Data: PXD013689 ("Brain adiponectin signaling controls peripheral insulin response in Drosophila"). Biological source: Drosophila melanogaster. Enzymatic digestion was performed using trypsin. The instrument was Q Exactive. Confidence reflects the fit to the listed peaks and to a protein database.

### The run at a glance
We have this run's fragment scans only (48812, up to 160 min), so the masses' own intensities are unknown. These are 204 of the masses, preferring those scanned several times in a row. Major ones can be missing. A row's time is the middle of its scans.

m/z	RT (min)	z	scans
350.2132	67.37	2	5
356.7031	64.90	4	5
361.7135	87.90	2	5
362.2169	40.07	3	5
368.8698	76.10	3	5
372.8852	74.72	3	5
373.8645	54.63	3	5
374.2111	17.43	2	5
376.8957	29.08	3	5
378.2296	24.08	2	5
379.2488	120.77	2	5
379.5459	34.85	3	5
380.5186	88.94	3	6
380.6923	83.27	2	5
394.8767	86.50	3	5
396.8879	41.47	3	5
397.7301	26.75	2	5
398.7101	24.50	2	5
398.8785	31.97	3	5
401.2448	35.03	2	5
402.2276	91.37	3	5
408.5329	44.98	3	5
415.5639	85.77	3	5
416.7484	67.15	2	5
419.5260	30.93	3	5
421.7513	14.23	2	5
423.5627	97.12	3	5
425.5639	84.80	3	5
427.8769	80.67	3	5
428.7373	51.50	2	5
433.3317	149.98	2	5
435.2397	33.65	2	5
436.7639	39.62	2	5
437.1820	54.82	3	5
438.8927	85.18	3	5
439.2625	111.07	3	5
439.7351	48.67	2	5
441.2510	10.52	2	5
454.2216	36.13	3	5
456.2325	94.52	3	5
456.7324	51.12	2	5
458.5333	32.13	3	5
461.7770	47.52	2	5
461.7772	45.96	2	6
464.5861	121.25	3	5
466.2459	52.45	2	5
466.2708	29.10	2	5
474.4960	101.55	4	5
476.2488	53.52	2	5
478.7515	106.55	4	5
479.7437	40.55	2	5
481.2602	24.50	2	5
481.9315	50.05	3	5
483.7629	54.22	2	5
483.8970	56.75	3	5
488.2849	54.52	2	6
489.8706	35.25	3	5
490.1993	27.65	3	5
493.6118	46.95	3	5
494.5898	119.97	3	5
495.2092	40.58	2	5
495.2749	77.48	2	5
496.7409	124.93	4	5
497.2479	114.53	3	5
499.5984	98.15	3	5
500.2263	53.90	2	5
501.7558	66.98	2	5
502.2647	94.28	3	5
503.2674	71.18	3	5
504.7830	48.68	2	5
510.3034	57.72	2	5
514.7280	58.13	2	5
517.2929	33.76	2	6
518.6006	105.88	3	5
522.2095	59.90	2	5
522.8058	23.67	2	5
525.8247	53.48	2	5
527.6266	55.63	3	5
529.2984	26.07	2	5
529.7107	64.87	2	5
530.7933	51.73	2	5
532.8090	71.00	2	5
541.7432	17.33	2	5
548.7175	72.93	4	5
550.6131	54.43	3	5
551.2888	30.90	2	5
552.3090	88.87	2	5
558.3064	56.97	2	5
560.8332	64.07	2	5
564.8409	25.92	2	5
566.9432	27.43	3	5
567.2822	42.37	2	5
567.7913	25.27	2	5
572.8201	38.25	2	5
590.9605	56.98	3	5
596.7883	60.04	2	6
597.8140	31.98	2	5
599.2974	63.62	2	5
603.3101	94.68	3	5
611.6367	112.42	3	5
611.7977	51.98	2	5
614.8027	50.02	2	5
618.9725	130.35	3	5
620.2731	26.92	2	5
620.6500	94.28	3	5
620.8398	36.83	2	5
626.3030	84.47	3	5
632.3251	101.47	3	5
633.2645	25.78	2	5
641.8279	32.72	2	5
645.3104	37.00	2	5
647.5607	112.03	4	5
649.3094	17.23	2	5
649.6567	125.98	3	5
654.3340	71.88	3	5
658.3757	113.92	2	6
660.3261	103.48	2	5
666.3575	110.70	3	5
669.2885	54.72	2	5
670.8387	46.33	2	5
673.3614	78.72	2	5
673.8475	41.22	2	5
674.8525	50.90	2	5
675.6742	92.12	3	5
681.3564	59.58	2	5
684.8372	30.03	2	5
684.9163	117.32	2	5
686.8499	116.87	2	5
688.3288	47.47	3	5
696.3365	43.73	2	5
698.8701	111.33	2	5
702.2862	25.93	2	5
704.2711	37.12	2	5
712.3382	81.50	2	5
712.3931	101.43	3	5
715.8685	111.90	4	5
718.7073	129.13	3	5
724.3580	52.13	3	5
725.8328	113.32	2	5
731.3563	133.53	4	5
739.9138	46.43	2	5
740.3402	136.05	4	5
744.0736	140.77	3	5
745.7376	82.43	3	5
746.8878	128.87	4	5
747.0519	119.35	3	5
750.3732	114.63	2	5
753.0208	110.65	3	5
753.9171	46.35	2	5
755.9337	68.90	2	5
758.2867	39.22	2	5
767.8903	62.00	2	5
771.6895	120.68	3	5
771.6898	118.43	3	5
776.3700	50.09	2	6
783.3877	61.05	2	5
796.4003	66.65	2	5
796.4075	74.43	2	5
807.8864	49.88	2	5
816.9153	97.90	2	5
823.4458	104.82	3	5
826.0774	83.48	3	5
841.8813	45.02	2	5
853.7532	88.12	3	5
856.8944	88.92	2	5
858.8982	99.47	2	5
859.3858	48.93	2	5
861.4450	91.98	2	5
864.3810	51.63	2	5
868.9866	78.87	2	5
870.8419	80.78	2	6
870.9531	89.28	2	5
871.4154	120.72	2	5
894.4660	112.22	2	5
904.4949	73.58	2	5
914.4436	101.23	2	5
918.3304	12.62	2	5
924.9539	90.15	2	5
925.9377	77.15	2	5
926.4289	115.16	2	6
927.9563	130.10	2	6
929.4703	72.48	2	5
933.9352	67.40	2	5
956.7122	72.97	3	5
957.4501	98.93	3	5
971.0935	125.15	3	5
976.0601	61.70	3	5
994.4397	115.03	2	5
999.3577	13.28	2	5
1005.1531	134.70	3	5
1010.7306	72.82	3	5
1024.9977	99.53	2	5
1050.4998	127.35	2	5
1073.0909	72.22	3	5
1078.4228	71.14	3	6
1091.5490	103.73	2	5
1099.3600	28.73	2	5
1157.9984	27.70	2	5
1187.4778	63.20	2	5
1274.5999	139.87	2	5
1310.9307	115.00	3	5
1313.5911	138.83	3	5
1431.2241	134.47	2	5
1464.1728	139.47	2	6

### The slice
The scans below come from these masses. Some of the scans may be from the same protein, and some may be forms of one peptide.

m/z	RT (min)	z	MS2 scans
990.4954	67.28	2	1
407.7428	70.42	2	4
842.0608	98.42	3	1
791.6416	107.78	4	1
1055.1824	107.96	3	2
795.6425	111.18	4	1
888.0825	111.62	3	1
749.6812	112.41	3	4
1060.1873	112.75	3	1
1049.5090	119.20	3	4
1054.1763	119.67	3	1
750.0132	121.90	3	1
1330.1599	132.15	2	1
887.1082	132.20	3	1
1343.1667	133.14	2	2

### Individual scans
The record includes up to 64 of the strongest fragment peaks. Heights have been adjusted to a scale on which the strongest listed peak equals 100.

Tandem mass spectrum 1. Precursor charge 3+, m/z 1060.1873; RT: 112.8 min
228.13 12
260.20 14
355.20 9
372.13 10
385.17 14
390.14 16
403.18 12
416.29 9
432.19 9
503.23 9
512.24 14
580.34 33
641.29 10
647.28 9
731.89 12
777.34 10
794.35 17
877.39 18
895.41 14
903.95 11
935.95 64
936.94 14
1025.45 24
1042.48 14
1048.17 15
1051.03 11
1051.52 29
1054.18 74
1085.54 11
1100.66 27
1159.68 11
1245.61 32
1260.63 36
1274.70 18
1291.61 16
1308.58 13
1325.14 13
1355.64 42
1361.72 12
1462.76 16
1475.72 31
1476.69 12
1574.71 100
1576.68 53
Top candidate: QVSDVEPEKWSSDVETSDGTSIKQEGVLK with an M+1 precursor (very likely)
Fragment matches: y2 = 260.20, y4 = 416.29, y11 = 1159.68, y11++ = 580.34, y12 = 1274.70, y13 = 1361.72, y14 = 1462.76, y14++ = 731.89, y23++ = 1260.63, y24++ = 1325.14, y27++ = 1475.72, b2 = 228.13, b5-NH3 = 512.24, b6-NH3 = 641.29, b24-NH3++ = 1308.58, parent-NH3+++ = 1054.18

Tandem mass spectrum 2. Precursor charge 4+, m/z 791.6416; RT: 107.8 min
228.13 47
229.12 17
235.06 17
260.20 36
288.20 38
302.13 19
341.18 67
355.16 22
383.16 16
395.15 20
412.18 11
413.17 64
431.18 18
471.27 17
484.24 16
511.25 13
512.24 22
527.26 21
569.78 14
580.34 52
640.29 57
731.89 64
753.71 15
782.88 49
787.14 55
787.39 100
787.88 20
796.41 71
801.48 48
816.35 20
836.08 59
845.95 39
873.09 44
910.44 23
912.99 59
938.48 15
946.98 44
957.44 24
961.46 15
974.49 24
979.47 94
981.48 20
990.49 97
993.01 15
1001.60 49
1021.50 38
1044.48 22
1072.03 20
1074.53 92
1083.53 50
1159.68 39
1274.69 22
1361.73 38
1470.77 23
Top candidate: QVSDVEPDKWSSDVETSDGTSIKQEGVLK (very likely)
Fragment matches: y2 = 260.20, y7 = 801.48, y9 = 1001.60, y11 = 1159.68, y11++ = 580.34, y12 = 1274.69, y13 = 1361.73, y14++ = 731.89, y15++ = 796.41, y16++ = 845.95, y18++ = 946.98, y19++ = 990.49, y20++ = 1083.53, y23+++ = 836.08, y27+++ = 979.47, b2 = 228.13, y18-NH3++ = 938.48, y19-H2O++ = 981.48, y20-H2O++ = 1074.53, b4-H2O = 412.18, b4-NH3 = 413.17, b5-H2O = 511.25, b5-NH3 = 512.24, b6-H2O = 640.29, parent-H2O++++ = 787.14, parent-NH3++++ = 787.39, VE internal = 229.12, VSD internal = 302.13, PDK internal = 341.18, SDVE internal = 431.18, PDKW internal = 527.26

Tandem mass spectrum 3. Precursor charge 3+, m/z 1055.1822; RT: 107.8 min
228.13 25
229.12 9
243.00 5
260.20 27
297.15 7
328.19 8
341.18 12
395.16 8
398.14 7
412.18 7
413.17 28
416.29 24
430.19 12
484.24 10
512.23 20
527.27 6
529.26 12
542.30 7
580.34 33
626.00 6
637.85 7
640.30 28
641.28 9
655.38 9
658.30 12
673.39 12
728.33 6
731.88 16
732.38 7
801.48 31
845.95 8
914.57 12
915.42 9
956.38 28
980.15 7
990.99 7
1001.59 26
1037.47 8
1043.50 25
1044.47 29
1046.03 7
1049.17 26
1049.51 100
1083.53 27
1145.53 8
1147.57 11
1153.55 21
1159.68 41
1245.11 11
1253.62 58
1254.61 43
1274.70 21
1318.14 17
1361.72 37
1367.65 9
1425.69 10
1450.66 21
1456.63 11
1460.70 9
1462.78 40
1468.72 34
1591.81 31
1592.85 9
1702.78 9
Same neutral mass as scan 2, at another charge and at about the same time. Shared peaks include scan 2's y9, y11, y11++, y12, y13, y14++, y16++ and y20++.
Top candidate: QVSDVEPDKWSSDVETSDGTSIKQEGVLK (near certain)
Fragment matches: y2 = 260.20, y4 = 416.29, y6 = 673.39, y7 = 801.48, y8 = 914.57, y9 = 1001.59, y11 = 1159.68, y11++ = 580.34, y12 = 1274.70, y12++ = 637.85, y13 = 1361.72, y14 = 1462.78, y14++ = 731.88, y15 = 1591.81, y16++ = 845.95, y20++ = 1083.53, y21++ = 1147.57, y23++ = 1253.62, y24++ = 1318.14, y27++ = 1468.72, b2 = 228.13, b4 = 430.19, b5 = 529.26, b6 = 658.30, y6-H2O = 655.38, y6-H2O++ = 328.19, y23-NH3++ = 1245.11, b3-H2O = 297.15, b4-H2O = 412.18, b4-NH3 = 413.17, b5-NH3 = 512.23, b6-H2O = 640.30, b6-NH3 = 641.28, b13-NH3 = 1456.63, b13-H2O++ = 728.33, parent-H2O+++ = 1049.17, parent-NH3+++ = 1049.51, VE internal = 229.12, PDK internal = 341.18

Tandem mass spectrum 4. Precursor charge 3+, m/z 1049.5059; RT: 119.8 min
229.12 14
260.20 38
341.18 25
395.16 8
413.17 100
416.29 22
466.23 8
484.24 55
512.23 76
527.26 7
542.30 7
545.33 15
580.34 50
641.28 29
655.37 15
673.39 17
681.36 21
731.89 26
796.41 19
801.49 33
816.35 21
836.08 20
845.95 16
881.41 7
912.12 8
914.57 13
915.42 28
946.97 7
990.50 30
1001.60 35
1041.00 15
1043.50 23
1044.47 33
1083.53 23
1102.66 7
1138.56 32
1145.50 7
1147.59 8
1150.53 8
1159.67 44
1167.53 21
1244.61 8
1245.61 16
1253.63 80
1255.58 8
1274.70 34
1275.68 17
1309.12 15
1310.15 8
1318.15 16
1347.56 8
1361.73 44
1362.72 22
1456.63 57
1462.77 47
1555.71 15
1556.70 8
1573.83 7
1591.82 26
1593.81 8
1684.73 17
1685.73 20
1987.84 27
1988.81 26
Compared with scan 3, this peptide measures about 17.03 Da lighter. The peaks in common include that scan's y14, y14++, y15, y16++, y20++, y21++, y23++ and y24++. Moved by the same mass: scan 3's b4 to 413.17, b5 to 512.23, b6 to 641.28.
Top candidate: [-17.0265]-QVSDVEPDKWSSDVETSDGTSIKQEGVLK (near certain)
Fragment matches: y2 = 260.20, y4 = 416.29, y5 = 545.33, y6 = 673.39, y7 = 801.49, y8 = 914.57, y9 = 1001.60, y10 = 1102.66, y11 = 1159.67, y11++ = 580.34, y12 = 1274.70, y13 = 1361.73, y13++ = 681.36, y14 = 1462.77, y14++ = 731.89, y15 = 1591.82, y15++ = 796.41, y16++ = 845.95, y18++ = 946.97, y19++ = 990.50, y20++ = 1083.53, y21++ = 1147.59, y23++ = 1253.63, y24++ = 1318.15, b4 = 413.17, b5 = 512.23, b6 = 641.28, b10 = 1167.53, b13 = 1456.63, b14 = 1555.71, b15 = 1684.73, b18 = 1987.84, y6-H2O = 655.37, y15-H2O = 1573.83, y21-H2O++ = 1138.56, y23-H2O++ = 1244.61, y24-H2O++ = 1309.12, b4-H2O = 395.16, a5 = 484.24, parent-H2O+++ = 1043.50, VE internal = 229.12, PDK internal = 341.18, PDKW internal = 527.26, b15 isotope = 1685.73

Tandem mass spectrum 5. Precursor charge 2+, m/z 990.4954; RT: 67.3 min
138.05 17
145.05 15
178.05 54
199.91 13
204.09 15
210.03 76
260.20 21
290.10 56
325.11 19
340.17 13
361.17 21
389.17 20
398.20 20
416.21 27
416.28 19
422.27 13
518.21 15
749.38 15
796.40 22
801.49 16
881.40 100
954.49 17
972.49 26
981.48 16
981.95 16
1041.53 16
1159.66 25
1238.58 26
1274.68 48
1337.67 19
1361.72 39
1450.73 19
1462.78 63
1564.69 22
Relative to scan 3, this peptide measures about 1183.55 Da lighter. Shared peaks include that scan's y2, y4, y7, y11, y12, y13 and y14.
Top candidate: SSDVETSDGTSIKQEGVLK (near certain)
Fragment matches: y2 = 260.20, y4 = 416.28, y7 = 801.49, y11 = 1159.66, y12 = 1274.68, y13 = 1361.72, y14 = 1462.78, y15++ = 796.40, b3 = 290.10, b4 = 389.17, b5 = 518.21, b15 = 1564.69, a4 = 361.17, parent-H2O++ = 981.48

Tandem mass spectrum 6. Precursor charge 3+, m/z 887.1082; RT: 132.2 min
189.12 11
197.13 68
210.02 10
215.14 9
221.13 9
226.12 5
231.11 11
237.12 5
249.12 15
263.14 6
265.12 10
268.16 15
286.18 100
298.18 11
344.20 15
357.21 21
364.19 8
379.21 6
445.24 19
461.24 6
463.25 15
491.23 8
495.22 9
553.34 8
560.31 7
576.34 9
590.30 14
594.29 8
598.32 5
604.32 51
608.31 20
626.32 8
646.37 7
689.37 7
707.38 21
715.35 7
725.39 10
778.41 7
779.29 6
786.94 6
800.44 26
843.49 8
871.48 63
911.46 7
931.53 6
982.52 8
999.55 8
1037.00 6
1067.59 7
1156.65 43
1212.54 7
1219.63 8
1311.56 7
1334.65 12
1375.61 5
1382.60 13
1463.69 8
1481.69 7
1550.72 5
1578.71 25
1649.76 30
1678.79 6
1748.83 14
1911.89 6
Top candidate: FTITYVADEN[+0.9840]GYQPQGAHLPVAPVA (very likely)
Fragment matches: y2 = 189.12, y3 = 286.18, y4 = 357.21, y6 = 553.34, y10 = 931.53, y12 = 1156.65, y17 = 1748.83, b2 = 249.12, b4 = 463.25, b5 = 626.32, b6 = 725.39, b8 = 911.46, b11 = 1212.54, b12 = 1375.61, y3-H2O = 268.16, b2-H2O = 231.11, b3-H2O = 344.20, b4-H2O = 445.24, b5-H2O = 608.31, b6-H2O = 707.38, b7-H2O = 778.41, a2 = 221.13, a5 = 598.32, PV internal = 197.13, TI internal = 215.14, QP internal = 226.12, TY-CO internal = 237.12, YV internal = 263.14, TY internal = 265.12, TYV internal = 364.19, GAHL internal = 379.21, PQGAH internal = 491.23, PQGAHL internal = 604.32

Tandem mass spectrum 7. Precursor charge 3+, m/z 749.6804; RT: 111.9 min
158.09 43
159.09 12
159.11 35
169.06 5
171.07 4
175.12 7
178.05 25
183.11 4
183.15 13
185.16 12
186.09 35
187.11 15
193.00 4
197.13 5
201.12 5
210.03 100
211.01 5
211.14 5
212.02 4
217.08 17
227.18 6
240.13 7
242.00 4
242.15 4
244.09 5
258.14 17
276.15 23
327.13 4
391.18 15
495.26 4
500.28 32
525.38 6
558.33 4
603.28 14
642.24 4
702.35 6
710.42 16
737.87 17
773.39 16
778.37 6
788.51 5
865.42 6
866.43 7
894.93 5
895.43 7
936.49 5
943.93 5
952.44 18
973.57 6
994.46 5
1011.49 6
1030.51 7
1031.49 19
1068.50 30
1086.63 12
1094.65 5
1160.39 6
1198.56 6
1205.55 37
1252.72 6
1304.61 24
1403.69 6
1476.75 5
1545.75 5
Top candidate: NAGTDNEAAVVHGSFTWVDEK (near certain)
Fragment matches: y2 = 276.15, y3 = 391.18, y9 = 1068.50, y10 = 1205.55, y10++ = 603.28, y12 = 1403.69, y12++ = 702.35, y13++ = 737.87, y14++ = 773.39, y16++ = 894.93, y17++ = 952.44, y19++ = 1031.49, b2 = 186.09, y2-H2O = 258.14, y17-NH3++ = 943.93, b2-NH3 = 169.06, b4-NH3 = 327.13, a2 = 158.09, TD internal = 217.08, AAV internal = 242.15, NE internal = 244.09, Imm-W = 159.09, y16++ isotope = 895.43

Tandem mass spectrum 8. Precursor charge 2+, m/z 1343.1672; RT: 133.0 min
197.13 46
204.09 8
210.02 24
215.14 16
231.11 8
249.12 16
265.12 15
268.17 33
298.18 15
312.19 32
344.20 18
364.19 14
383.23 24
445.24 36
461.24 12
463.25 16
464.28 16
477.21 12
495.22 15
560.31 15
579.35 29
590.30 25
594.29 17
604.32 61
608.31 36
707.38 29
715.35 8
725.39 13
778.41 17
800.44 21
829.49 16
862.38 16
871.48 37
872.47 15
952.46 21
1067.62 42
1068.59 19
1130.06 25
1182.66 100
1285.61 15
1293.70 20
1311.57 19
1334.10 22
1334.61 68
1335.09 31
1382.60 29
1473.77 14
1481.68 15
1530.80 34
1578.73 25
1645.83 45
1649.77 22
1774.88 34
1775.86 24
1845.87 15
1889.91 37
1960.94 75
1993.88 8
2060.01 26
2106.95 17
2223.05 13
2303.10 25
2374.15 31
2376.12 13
Top candidate: FTITYVADEN[+0.9840]GYQPQGAHLPVAPVP (near certain)
Fragment matches: y2 = 215.14, y3 = 312.19, y4 = 383.23, y6 = 579.35, y8 = 829.49, y12 = 1182.66, y14 = 1473.77, y15 = 1530.80, y16 = 1645.83, y17 = 1774.88, y18 = 1889.91, y19 = 1960.94, y20 = 2060.01, y21 = 2223.05, b2 = 249.12, b4 = 463.25, b6 = 725.39, b18 = 1993.88, b19 = 2106.95, b21 = 2303.10, b22 = 2374.15, b24++ = 1285.61, y2-H2O = 197.13, y11-NH3 = 1068.59, y13-NH3 = 1293.70, b2-H2O = 231.11, b3-H2O = 344.20, b4-H2O = 445.24, b5-H2O = 608.31, b6-H2O = 707.38, b7-H2O = 778.41, TY internal = 265.12, PVA internal = 268.17, TYV internal = 364.19, PVAPV internal = 464.28, PQGAHL internal = 604.32

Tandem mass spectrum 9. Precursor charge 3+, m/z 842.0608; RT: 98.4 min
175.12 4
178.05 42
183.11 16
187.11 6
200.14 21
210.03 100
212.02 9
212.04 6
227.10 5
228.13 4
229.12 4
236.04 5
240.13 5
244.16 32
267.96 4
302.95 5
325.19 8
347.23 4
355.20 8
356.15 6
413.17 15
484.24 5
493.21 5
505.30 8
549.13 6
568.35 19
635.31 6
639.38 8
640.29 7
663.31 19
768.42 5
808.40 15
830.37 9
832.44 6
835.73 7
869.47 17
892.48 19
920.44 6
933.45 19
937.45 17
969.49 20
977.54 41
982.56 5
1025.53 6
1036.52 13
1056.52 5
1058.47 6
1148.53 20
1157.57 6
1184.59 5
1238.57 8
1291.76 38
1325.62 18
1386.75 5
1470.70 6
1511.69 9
Top candidate: QVSDVEPEKWSSDVETSDGTSIK with an M+1 precursor (very likely)
Fragment matches: y3 = 347.23, y5 = 505.30, y8 = 808.40, y9 = 937.45, y10 = 1036.52, y12 = 1238.57, y13 = 1325.62, y13++ = 663.31, y14 = 1511.69, y17++ = 933.45, y21++ = 1148.53, b2 = 228.13, y9-NH3 = 920.44, b4-NH3 = 413.17, b6-H2O = 640.29, a2 = 200.14, parent-H2O+++ = 835.73, PEK internal = 355.20, EPE internal = 356.15

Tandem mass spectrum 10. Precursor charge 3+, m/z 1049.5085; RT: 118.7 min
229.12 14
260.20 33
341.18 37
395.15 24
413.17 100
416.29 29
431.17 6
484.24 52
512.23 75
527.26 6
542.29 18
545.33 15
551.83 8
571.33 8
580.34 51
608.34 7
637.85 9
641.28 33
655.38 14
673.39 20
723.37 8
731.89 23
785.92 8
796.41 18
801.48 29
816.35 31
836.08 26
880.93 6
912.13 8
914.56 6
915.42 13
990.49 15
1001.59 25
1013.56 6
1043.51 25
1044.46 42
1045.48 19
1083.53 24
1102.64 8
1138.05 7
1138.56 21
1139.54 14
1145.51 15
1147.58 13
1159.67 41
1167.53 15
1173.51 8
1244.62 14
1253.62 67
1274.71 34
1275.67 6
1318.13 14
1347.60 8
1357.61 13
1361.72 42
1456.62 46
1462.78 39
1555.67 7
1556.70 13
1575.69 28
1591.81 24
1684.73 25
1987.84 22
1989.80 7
Same precursor as scan 4. The peaks in common include scan 4's y14++, y15, y15++, y19++, y20++, y21++, y23++ and y24++.
Top candidate: [-17.0265]-QVSDVEPDKWSSDVETSDGTSIKQEGVLK (near certain)
Fragment matches: y2 = 260.20, y4 = 416.29, y5 = 545.33, y6 = 673.39, y7 = 801.48, y8 = 914.56, y9 = 1001.59, y10 = 1102.64, y10++ = 551.83, y11 = 1159.67, y11++ = 580.34, y12++ = 637.85, y13 = 1361.72, y14 = 1462.78, y14++ = 731.89, y15 = 1591.81, y15++ = 796.41, y19++ = 990.49, y20++ = 1083.53, y21++ = 1147.58, y23++ = 1253.62, y24++ = 1318.13, b4 = 413.17, b5 = 512.23, b6 = 641.28, b10 = 1167.53, b13 = 1456.62, b14 = 1555.67, b15 = 1684.73, b18 = 1987.84, b22++ = 1173.51, y6-H2O = 655.38, y11-H2O++ = 571.33, y14-NH3++ = 723.37, y21-H2O++ = 1138.56, y23-H2O++ = 1244.62, b4-H2O = 395.15, b25-NH3++ = 1357.61, a5 = 484.24, parent-H2O+++ = 1043.51, VE internal = 229.12, PDK internal = 341.18, SDVE internal = 431.17, PDKW internal = 527.26

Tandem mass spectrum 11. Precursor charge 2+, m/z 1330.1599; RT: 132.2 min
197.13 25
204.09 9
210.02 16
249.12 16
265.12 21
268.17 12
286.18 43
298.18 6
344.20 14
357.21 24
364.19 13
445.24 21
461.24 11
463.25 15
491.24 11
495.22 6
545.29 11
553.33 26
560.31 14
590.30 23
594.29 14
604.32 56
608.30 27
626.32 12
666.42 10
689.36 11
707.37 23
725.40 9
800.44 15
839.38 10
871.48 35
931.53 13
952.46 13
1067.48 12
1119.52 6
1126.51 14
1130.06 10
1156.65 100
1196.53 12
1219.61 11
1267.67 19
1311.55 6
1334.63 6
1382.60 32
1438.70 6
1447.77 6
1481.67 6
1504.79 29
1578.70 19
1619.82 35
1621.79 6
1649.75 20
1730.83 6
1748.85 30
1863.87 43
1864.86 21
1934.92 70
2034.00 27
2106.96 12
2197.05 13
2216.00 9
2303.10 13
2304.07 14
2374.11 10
Same neutral mass as scan 6, in a different charge state and at about the same time. Recurring here: scan 6's b4, b5, y3, y4, y6, y10, y12 and y17.
Top candidate: FTITYVADEN[+0.9840]GYQPQGAHLPVAPVA (near certain)
Fragment matches: y3 = 286.18, y4 = 357.21, y6 = 553.33, y7 = 666.42, y10 = 931.53, y12 = 1156.65, y14 = 1447.77, y15 = 1504.79, y16 = 1619.82, y17 = 1748.85, y18 = 1863.87, y19 = 1934.92, y20 = 2034.00, y21 = 2197.05, b2 = 249.12, b4 = 463.25, b5 = 626.32, b19 = 2106.96, b21 = 2303.10, b22 = 2374.11, y3-H2O = 268.17, y13-NH3 = 1267.67, y17-H2O = 1730.83, b3-H2O = 344.20, b4-H2O = 445.24, b5-H2O = 608.30, b6-H2O = 707.37, PV internal = 197.13, TY internal = 265.12, TYV internal = 364.19, PQGAH internal = 491.24, PQGAHL internal = 604.32

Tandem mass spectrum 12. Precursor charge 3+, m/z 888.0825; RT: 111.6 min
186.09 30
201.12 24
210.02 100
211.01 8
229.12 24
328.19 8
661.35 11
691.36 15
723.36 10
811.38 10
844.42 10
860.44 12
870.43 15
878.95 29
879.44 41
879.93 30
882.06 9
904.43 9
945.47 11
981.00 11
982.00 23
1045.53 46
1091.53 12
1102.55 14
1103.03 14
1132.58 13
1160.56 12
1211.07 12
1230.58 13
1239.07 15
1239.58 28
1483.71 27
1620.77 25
Compared with scan 7, the neutral mass is about 415.21 Da heavier. Shared peaks include scan 7's b2. Moved by the same mass, divided by the ion's charge: that scan's y2 to 691.36 (y6 here), y9 to 1483.71 (y13 here), y10 to 1620.77 (y14 here), y13++ to 945.47 (y17++ here), y14++ to 981.00 (y18++ here).
Top candidate: NAGTDNEAAVVHGSFTWVDEKTGEK (very likely)
Fragment matches: y6 = 691.36, y9 = 1091.53, y13 = 1483.71, y14 = 1620.77, y15++ = 860.44, y17++ = 945.47, y18++ = 981.00, y19++ = 1045.53, y20++ = 1102.55, y23++ = 1239.07, b2 = 186.09, y23-NH3++ = 1230.58

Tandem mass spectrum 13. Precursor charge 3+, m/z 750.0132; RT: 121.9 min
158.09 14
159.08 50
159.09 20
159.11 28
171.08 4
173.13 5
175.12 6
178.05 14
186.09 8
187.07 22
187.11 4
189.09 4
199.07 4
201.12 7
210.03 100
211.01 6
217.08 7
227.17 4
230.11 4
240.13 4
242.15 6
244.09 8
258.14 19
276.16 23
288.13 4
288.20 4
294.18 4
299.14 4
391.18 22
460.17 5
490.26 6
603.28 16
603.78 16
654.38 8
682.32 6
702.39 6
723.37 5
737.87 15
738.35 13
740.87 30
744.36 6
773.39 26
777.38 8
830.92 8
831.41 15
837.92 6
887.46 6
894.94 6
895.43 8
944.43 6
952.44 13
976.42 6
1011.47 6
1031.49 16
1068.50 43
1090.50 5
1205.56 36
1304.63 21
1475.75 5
Relative to scan 7, the neutral mass is about 1.00 Da heavier. The peaks in common include that scan's y9, y10, y10++, y13++, y14++, y16++, y17++ and y19++.
Top candidate: N[+0.9840]AGTDNEAAVVHGSFTWVDEK (very likely); NAGTDNEAAVVHGSFTWVDEK with an M+1 precursor (long shot)
Fragment matches (best match): y2 = 276.16, y3 = 391.18, y4 = 490.26, y6 = 777.38, y8 = 1011.47, y9 = 1068.50, y10 = 1205.56, y10++ = 603.28, y11 = 1304.63, y13++ = 737.87, y14++ = 773.39, y15++ = 837.92, y16++ = 894.94, y17++ = 952.44, y19++ = 1031.49, b2 = 187.07, b3 = 244.09, b5 = 460.17, y2-H2O = 258.14, a2 = 159.08, TD-CO internal = 189.09, TD-H2O internal = 199.07, TD internal = 217.08, AGT internal = 230.11, AAV internal = 242.15, TW internal = 288.13, Imm-W = 159.09, y10++ isotope = 603.78, y16++ isotope = 895.43

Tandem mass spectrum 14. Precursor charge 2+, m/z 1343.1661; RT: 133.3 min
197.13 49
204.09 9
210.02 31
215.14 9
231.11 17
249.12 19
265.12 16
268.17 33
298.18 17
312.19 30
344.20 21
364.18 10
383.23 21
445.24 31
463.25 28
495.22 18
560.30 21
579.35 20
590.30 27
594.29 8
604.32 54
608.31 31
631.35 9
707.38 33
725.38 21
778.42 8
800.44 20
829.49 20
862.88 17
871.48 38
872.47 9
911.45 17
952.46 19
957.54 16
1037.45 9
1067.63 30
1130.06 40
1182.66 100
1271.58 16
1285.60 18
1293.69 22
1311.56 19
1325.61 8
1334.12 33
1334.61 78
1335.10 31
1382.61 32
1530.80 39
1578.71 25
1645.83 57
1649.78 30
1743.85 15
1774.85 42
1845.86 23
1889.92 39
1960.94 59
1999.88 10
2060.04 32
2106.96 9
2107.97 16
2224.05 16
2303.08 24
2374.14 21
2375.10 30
Same precursor as scan 8 and at about the same time. The peaks in common include scan 8's y8, y12, y15, y16, y17, y18, y19 and y20.
Top candidate: FTITYVADEN[+0.9840]GYQPQGAHLPVAPVP (near certain)
Fragment matches: y2 = 215.14, y3 = 312.19, y4 = 383.23, y6 = 579.35, y8 = 829.49, y10 = 957.54, y12 = 1182.66, y15 = 1530.80, y16 = 1645.83, y17 = 1774.85, y18 = 1889.92, y19 = 1960.94, y20 = 2060.04, b2 = 249.12, b4 = 463.25, b6 = 725.38, b8 = 911.45, b19 = 2106.96, b21 = 2303.08, b22 = 2374.14, y2-H2O = 197.13, y13-NH3 = 1293.69, b2-H2O = 231.11, b3-H2O = 344.20, b4-H2O = 445.24, b5-H2O = 608.31, b6-H2O = 707.38, b7-H2O = 778.42, TY internal = 265.12, PVA internal = 268.17, TYV internal = 364.18, PQGAHL internal = 604.32, b19 isotope = 2107.97

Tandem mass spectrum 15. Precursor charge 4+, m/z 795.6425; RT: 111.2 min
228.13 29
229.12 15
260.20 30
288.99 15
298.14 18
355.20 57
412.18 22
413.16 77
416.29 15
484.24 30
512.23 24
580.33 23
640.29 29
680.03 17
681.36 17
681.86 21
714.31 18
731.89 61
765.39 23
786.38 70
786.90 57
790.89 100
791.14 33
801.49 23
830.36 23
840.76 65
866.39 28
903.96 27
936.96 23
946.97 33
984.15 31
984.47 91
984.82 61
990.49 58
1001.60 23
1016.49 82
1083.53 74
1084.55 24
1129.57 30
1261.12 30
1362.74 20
Top candidate: QVSDVEPEKWSSDVETSDGTSIKQEGVLK with an M+2 precursor (very likely)
Fragment matches: y2 = 260.20, y4 = 416.29, y7 = 801.49, y9 = 1001.60, y11++ = 580.33, y13++ = 681.36, y14++ = 731.89, y18++ = 946.97, y19++ = 990.49, y20++ = 1083.53, y21+++ = 765.39, y23+++ = 840.76, y27+++ = 984.15, b2 = 228.13, b3-NH3 = 298.14, b4-H2O = 412.18, b4-NH3 = 413.16, b5-NH3 = 512.23, b6-H2O = 640.29, b8-H2O = 866.39, parent-NH3++++ = 790.89, VE internal = 229.12, PEK internal = 355.20, EPEK internal = 484.24, y13++ isotope = 681.86, parent-NH3++++ isotope = 791.14

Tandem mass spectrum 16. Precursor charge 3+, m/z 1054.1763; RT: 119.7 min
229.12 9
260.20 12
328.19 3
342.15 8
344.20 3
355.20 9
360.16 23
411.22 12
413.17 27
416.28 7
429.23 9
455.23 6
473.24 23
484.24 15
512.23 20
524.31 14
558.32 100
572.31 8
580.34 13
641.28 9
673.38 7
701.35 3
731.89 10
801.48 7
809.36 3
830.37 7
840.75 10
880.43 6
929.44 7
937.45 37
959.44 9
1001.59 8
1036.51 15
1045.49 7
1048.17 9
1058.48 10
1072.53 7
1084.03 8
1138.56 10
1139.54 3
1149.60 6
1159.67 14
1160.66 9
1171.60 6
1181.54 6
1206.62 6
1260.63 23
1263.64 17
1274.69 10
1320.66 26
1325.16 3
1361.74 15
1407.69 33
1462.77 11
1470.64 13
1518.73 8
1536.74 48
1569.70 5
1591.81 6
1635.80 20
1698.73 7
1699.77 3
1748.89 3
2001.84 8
Compared with scan 5, this peptide measures about 1180.53 Da heavier. Shared peaks include scan 5's y2, y4, y7, y11, y12, y13 and y14. Moved by the same mass: that scan's b3 to 1470.64 (b13 here), b4 to 1569.70 (b14 here), b5 to 1698.73 (b15 here).
Top candidate: [-17.0265]-QVSDVEPEKWSSDVETSDGTSIKQEGVLK (near certain)
Fragment matches: y2 = 260.20, y4 = 416.28, y6 = 673.38, y7 = 801.48, y9 = 1001.59, y11 = 1159.67, y11++ = 580.34, y12 = 1274.69, y13 = 1361.74, y14 = 1462.77, y14++ = 731.89, y15 = 1591.81, y23++ = 1260.63, y24++ = 1325.16, b4 = 413.17, b5 = 512.23, b6 = 641.28, b10 = 1181.54, b13 = 1470.64, b14 = 1569.70, b15 = 1698.73, b18 = 2001.84, y6-H2O++ = 328.19, y21-H2O++ = 1138.56, a5 = 484.24, parent-H2O+++ = 1048.17, PEK internal = 355.20

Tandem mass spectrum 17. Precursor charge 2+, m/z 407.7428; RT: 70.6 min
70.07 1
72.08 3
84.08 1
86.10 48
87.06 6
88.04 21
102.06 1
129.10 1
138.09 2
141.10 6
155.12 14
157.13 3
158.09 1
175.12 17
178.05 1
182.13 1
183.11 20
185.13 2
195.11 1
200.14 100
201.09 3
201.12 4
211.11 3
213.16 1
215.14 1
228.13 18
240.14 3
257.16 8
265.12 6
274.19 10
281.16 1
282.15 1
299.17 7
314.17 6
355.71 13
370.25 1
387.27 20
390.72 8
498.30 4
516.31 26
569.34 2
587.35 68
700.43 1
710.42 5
Top candidate: NLAEIVR (near certain)
Fragment matches: y1 = 175.12, y2 = 274.19, y3 = 387.27, y4 = 516.31, y5 = 587.35, y6 = 700.43, b2 = 228.13, b3 = 299.17, y1-NH3 = 158.09, y2-NH3 = 257.16, y3-NH3 = 370.25, y4-H2O = 498.30, y5-H2O = 569.34, b2-NH3 = 211.11, b3-H2O = 281.16, b3-NH3 = 282.15, a1 = 87.06, a2 = 200.14, LA-CO internal = 157.13, LA internal = 185.13, AE internal = 201.09, IV internal = 213.16, LAE internal = 314.17, Imm-V = 72.08, Imm-L/I = 86.10, Imm-E = 102.06

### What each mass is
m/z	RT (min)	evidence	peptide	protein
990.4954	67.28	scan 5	SSDVETSDGTSIKQEGVLK	Lcp65Ab1
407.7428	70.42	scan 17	NLAEIVR	Lcp65Ab1
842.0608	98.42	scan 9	QVSDVEPEKWSSDVETSDGTSIK with an M+1 precursor	Lcp65Ab1
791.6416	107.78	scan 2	QVSDVEPDKWSSDVETSDGTSIKQEGVLK	a variant or close relative of Lcp65Ab1
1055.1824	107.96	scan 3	QVSDVEPDKWSSDVETSDGTSIKQEGVLK	a variant or close relative of Lcp65Ab1
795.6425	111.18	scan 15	QVSDVEPEKWSSDVETSDGTSIKQEGVLK with an M+2 precursor	Lcp65Ab1
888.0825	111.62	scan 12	NAGTDNEAAVVHGSFTWVDEKTGEK	Lcp65Ab1
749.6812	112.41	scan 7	NAGTDNEAAVVHGSFTWVDEK	Lcp65Ab1
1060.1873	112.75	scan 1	QVSDVEPEKWSSDVETSDGTSIKQEGVLK with an M+1 precursor	Lcp65Ab1
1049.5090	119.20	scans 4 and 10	[-17.0265]-QVSDVEPDKWSSDVETSDGTSIKQEGVLK	a variant or close relative of Lcp65Ab1
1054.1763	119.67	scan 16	[-17.0265]-QVSDVEPEKWSSDVETSDGTSIKQEGVLK	Lcp65Ab1
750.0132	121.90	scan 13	N[+0.9840]AGTDNEAAVVHGSFTWVDEK	Lcp65Ab1
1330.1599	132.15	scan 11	FTITYVADEN[+0.9840]GYQPQGAHLPVAPVA	Lcp65Ab1
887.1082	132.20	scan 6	FTITYVADEN[+0.9840]GYQPQGAHLPVAPVA	Lcp65Ab1
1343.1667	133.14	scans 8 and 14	FTITYVADEN[+0.9840]GYQPQGAHLPVAPVP	a variant or close relative of Lcp65Ab1

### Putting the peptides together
- Scans 1, 2, 3, 4, 5, 6, 7, 8, 9, 10, 11, 12, 13, 14, 15, 16 and 17: 9 peptides of Larval cuticle protein 65Ab1 (Lcp65Ab1, C0HL62) or of its close relatives.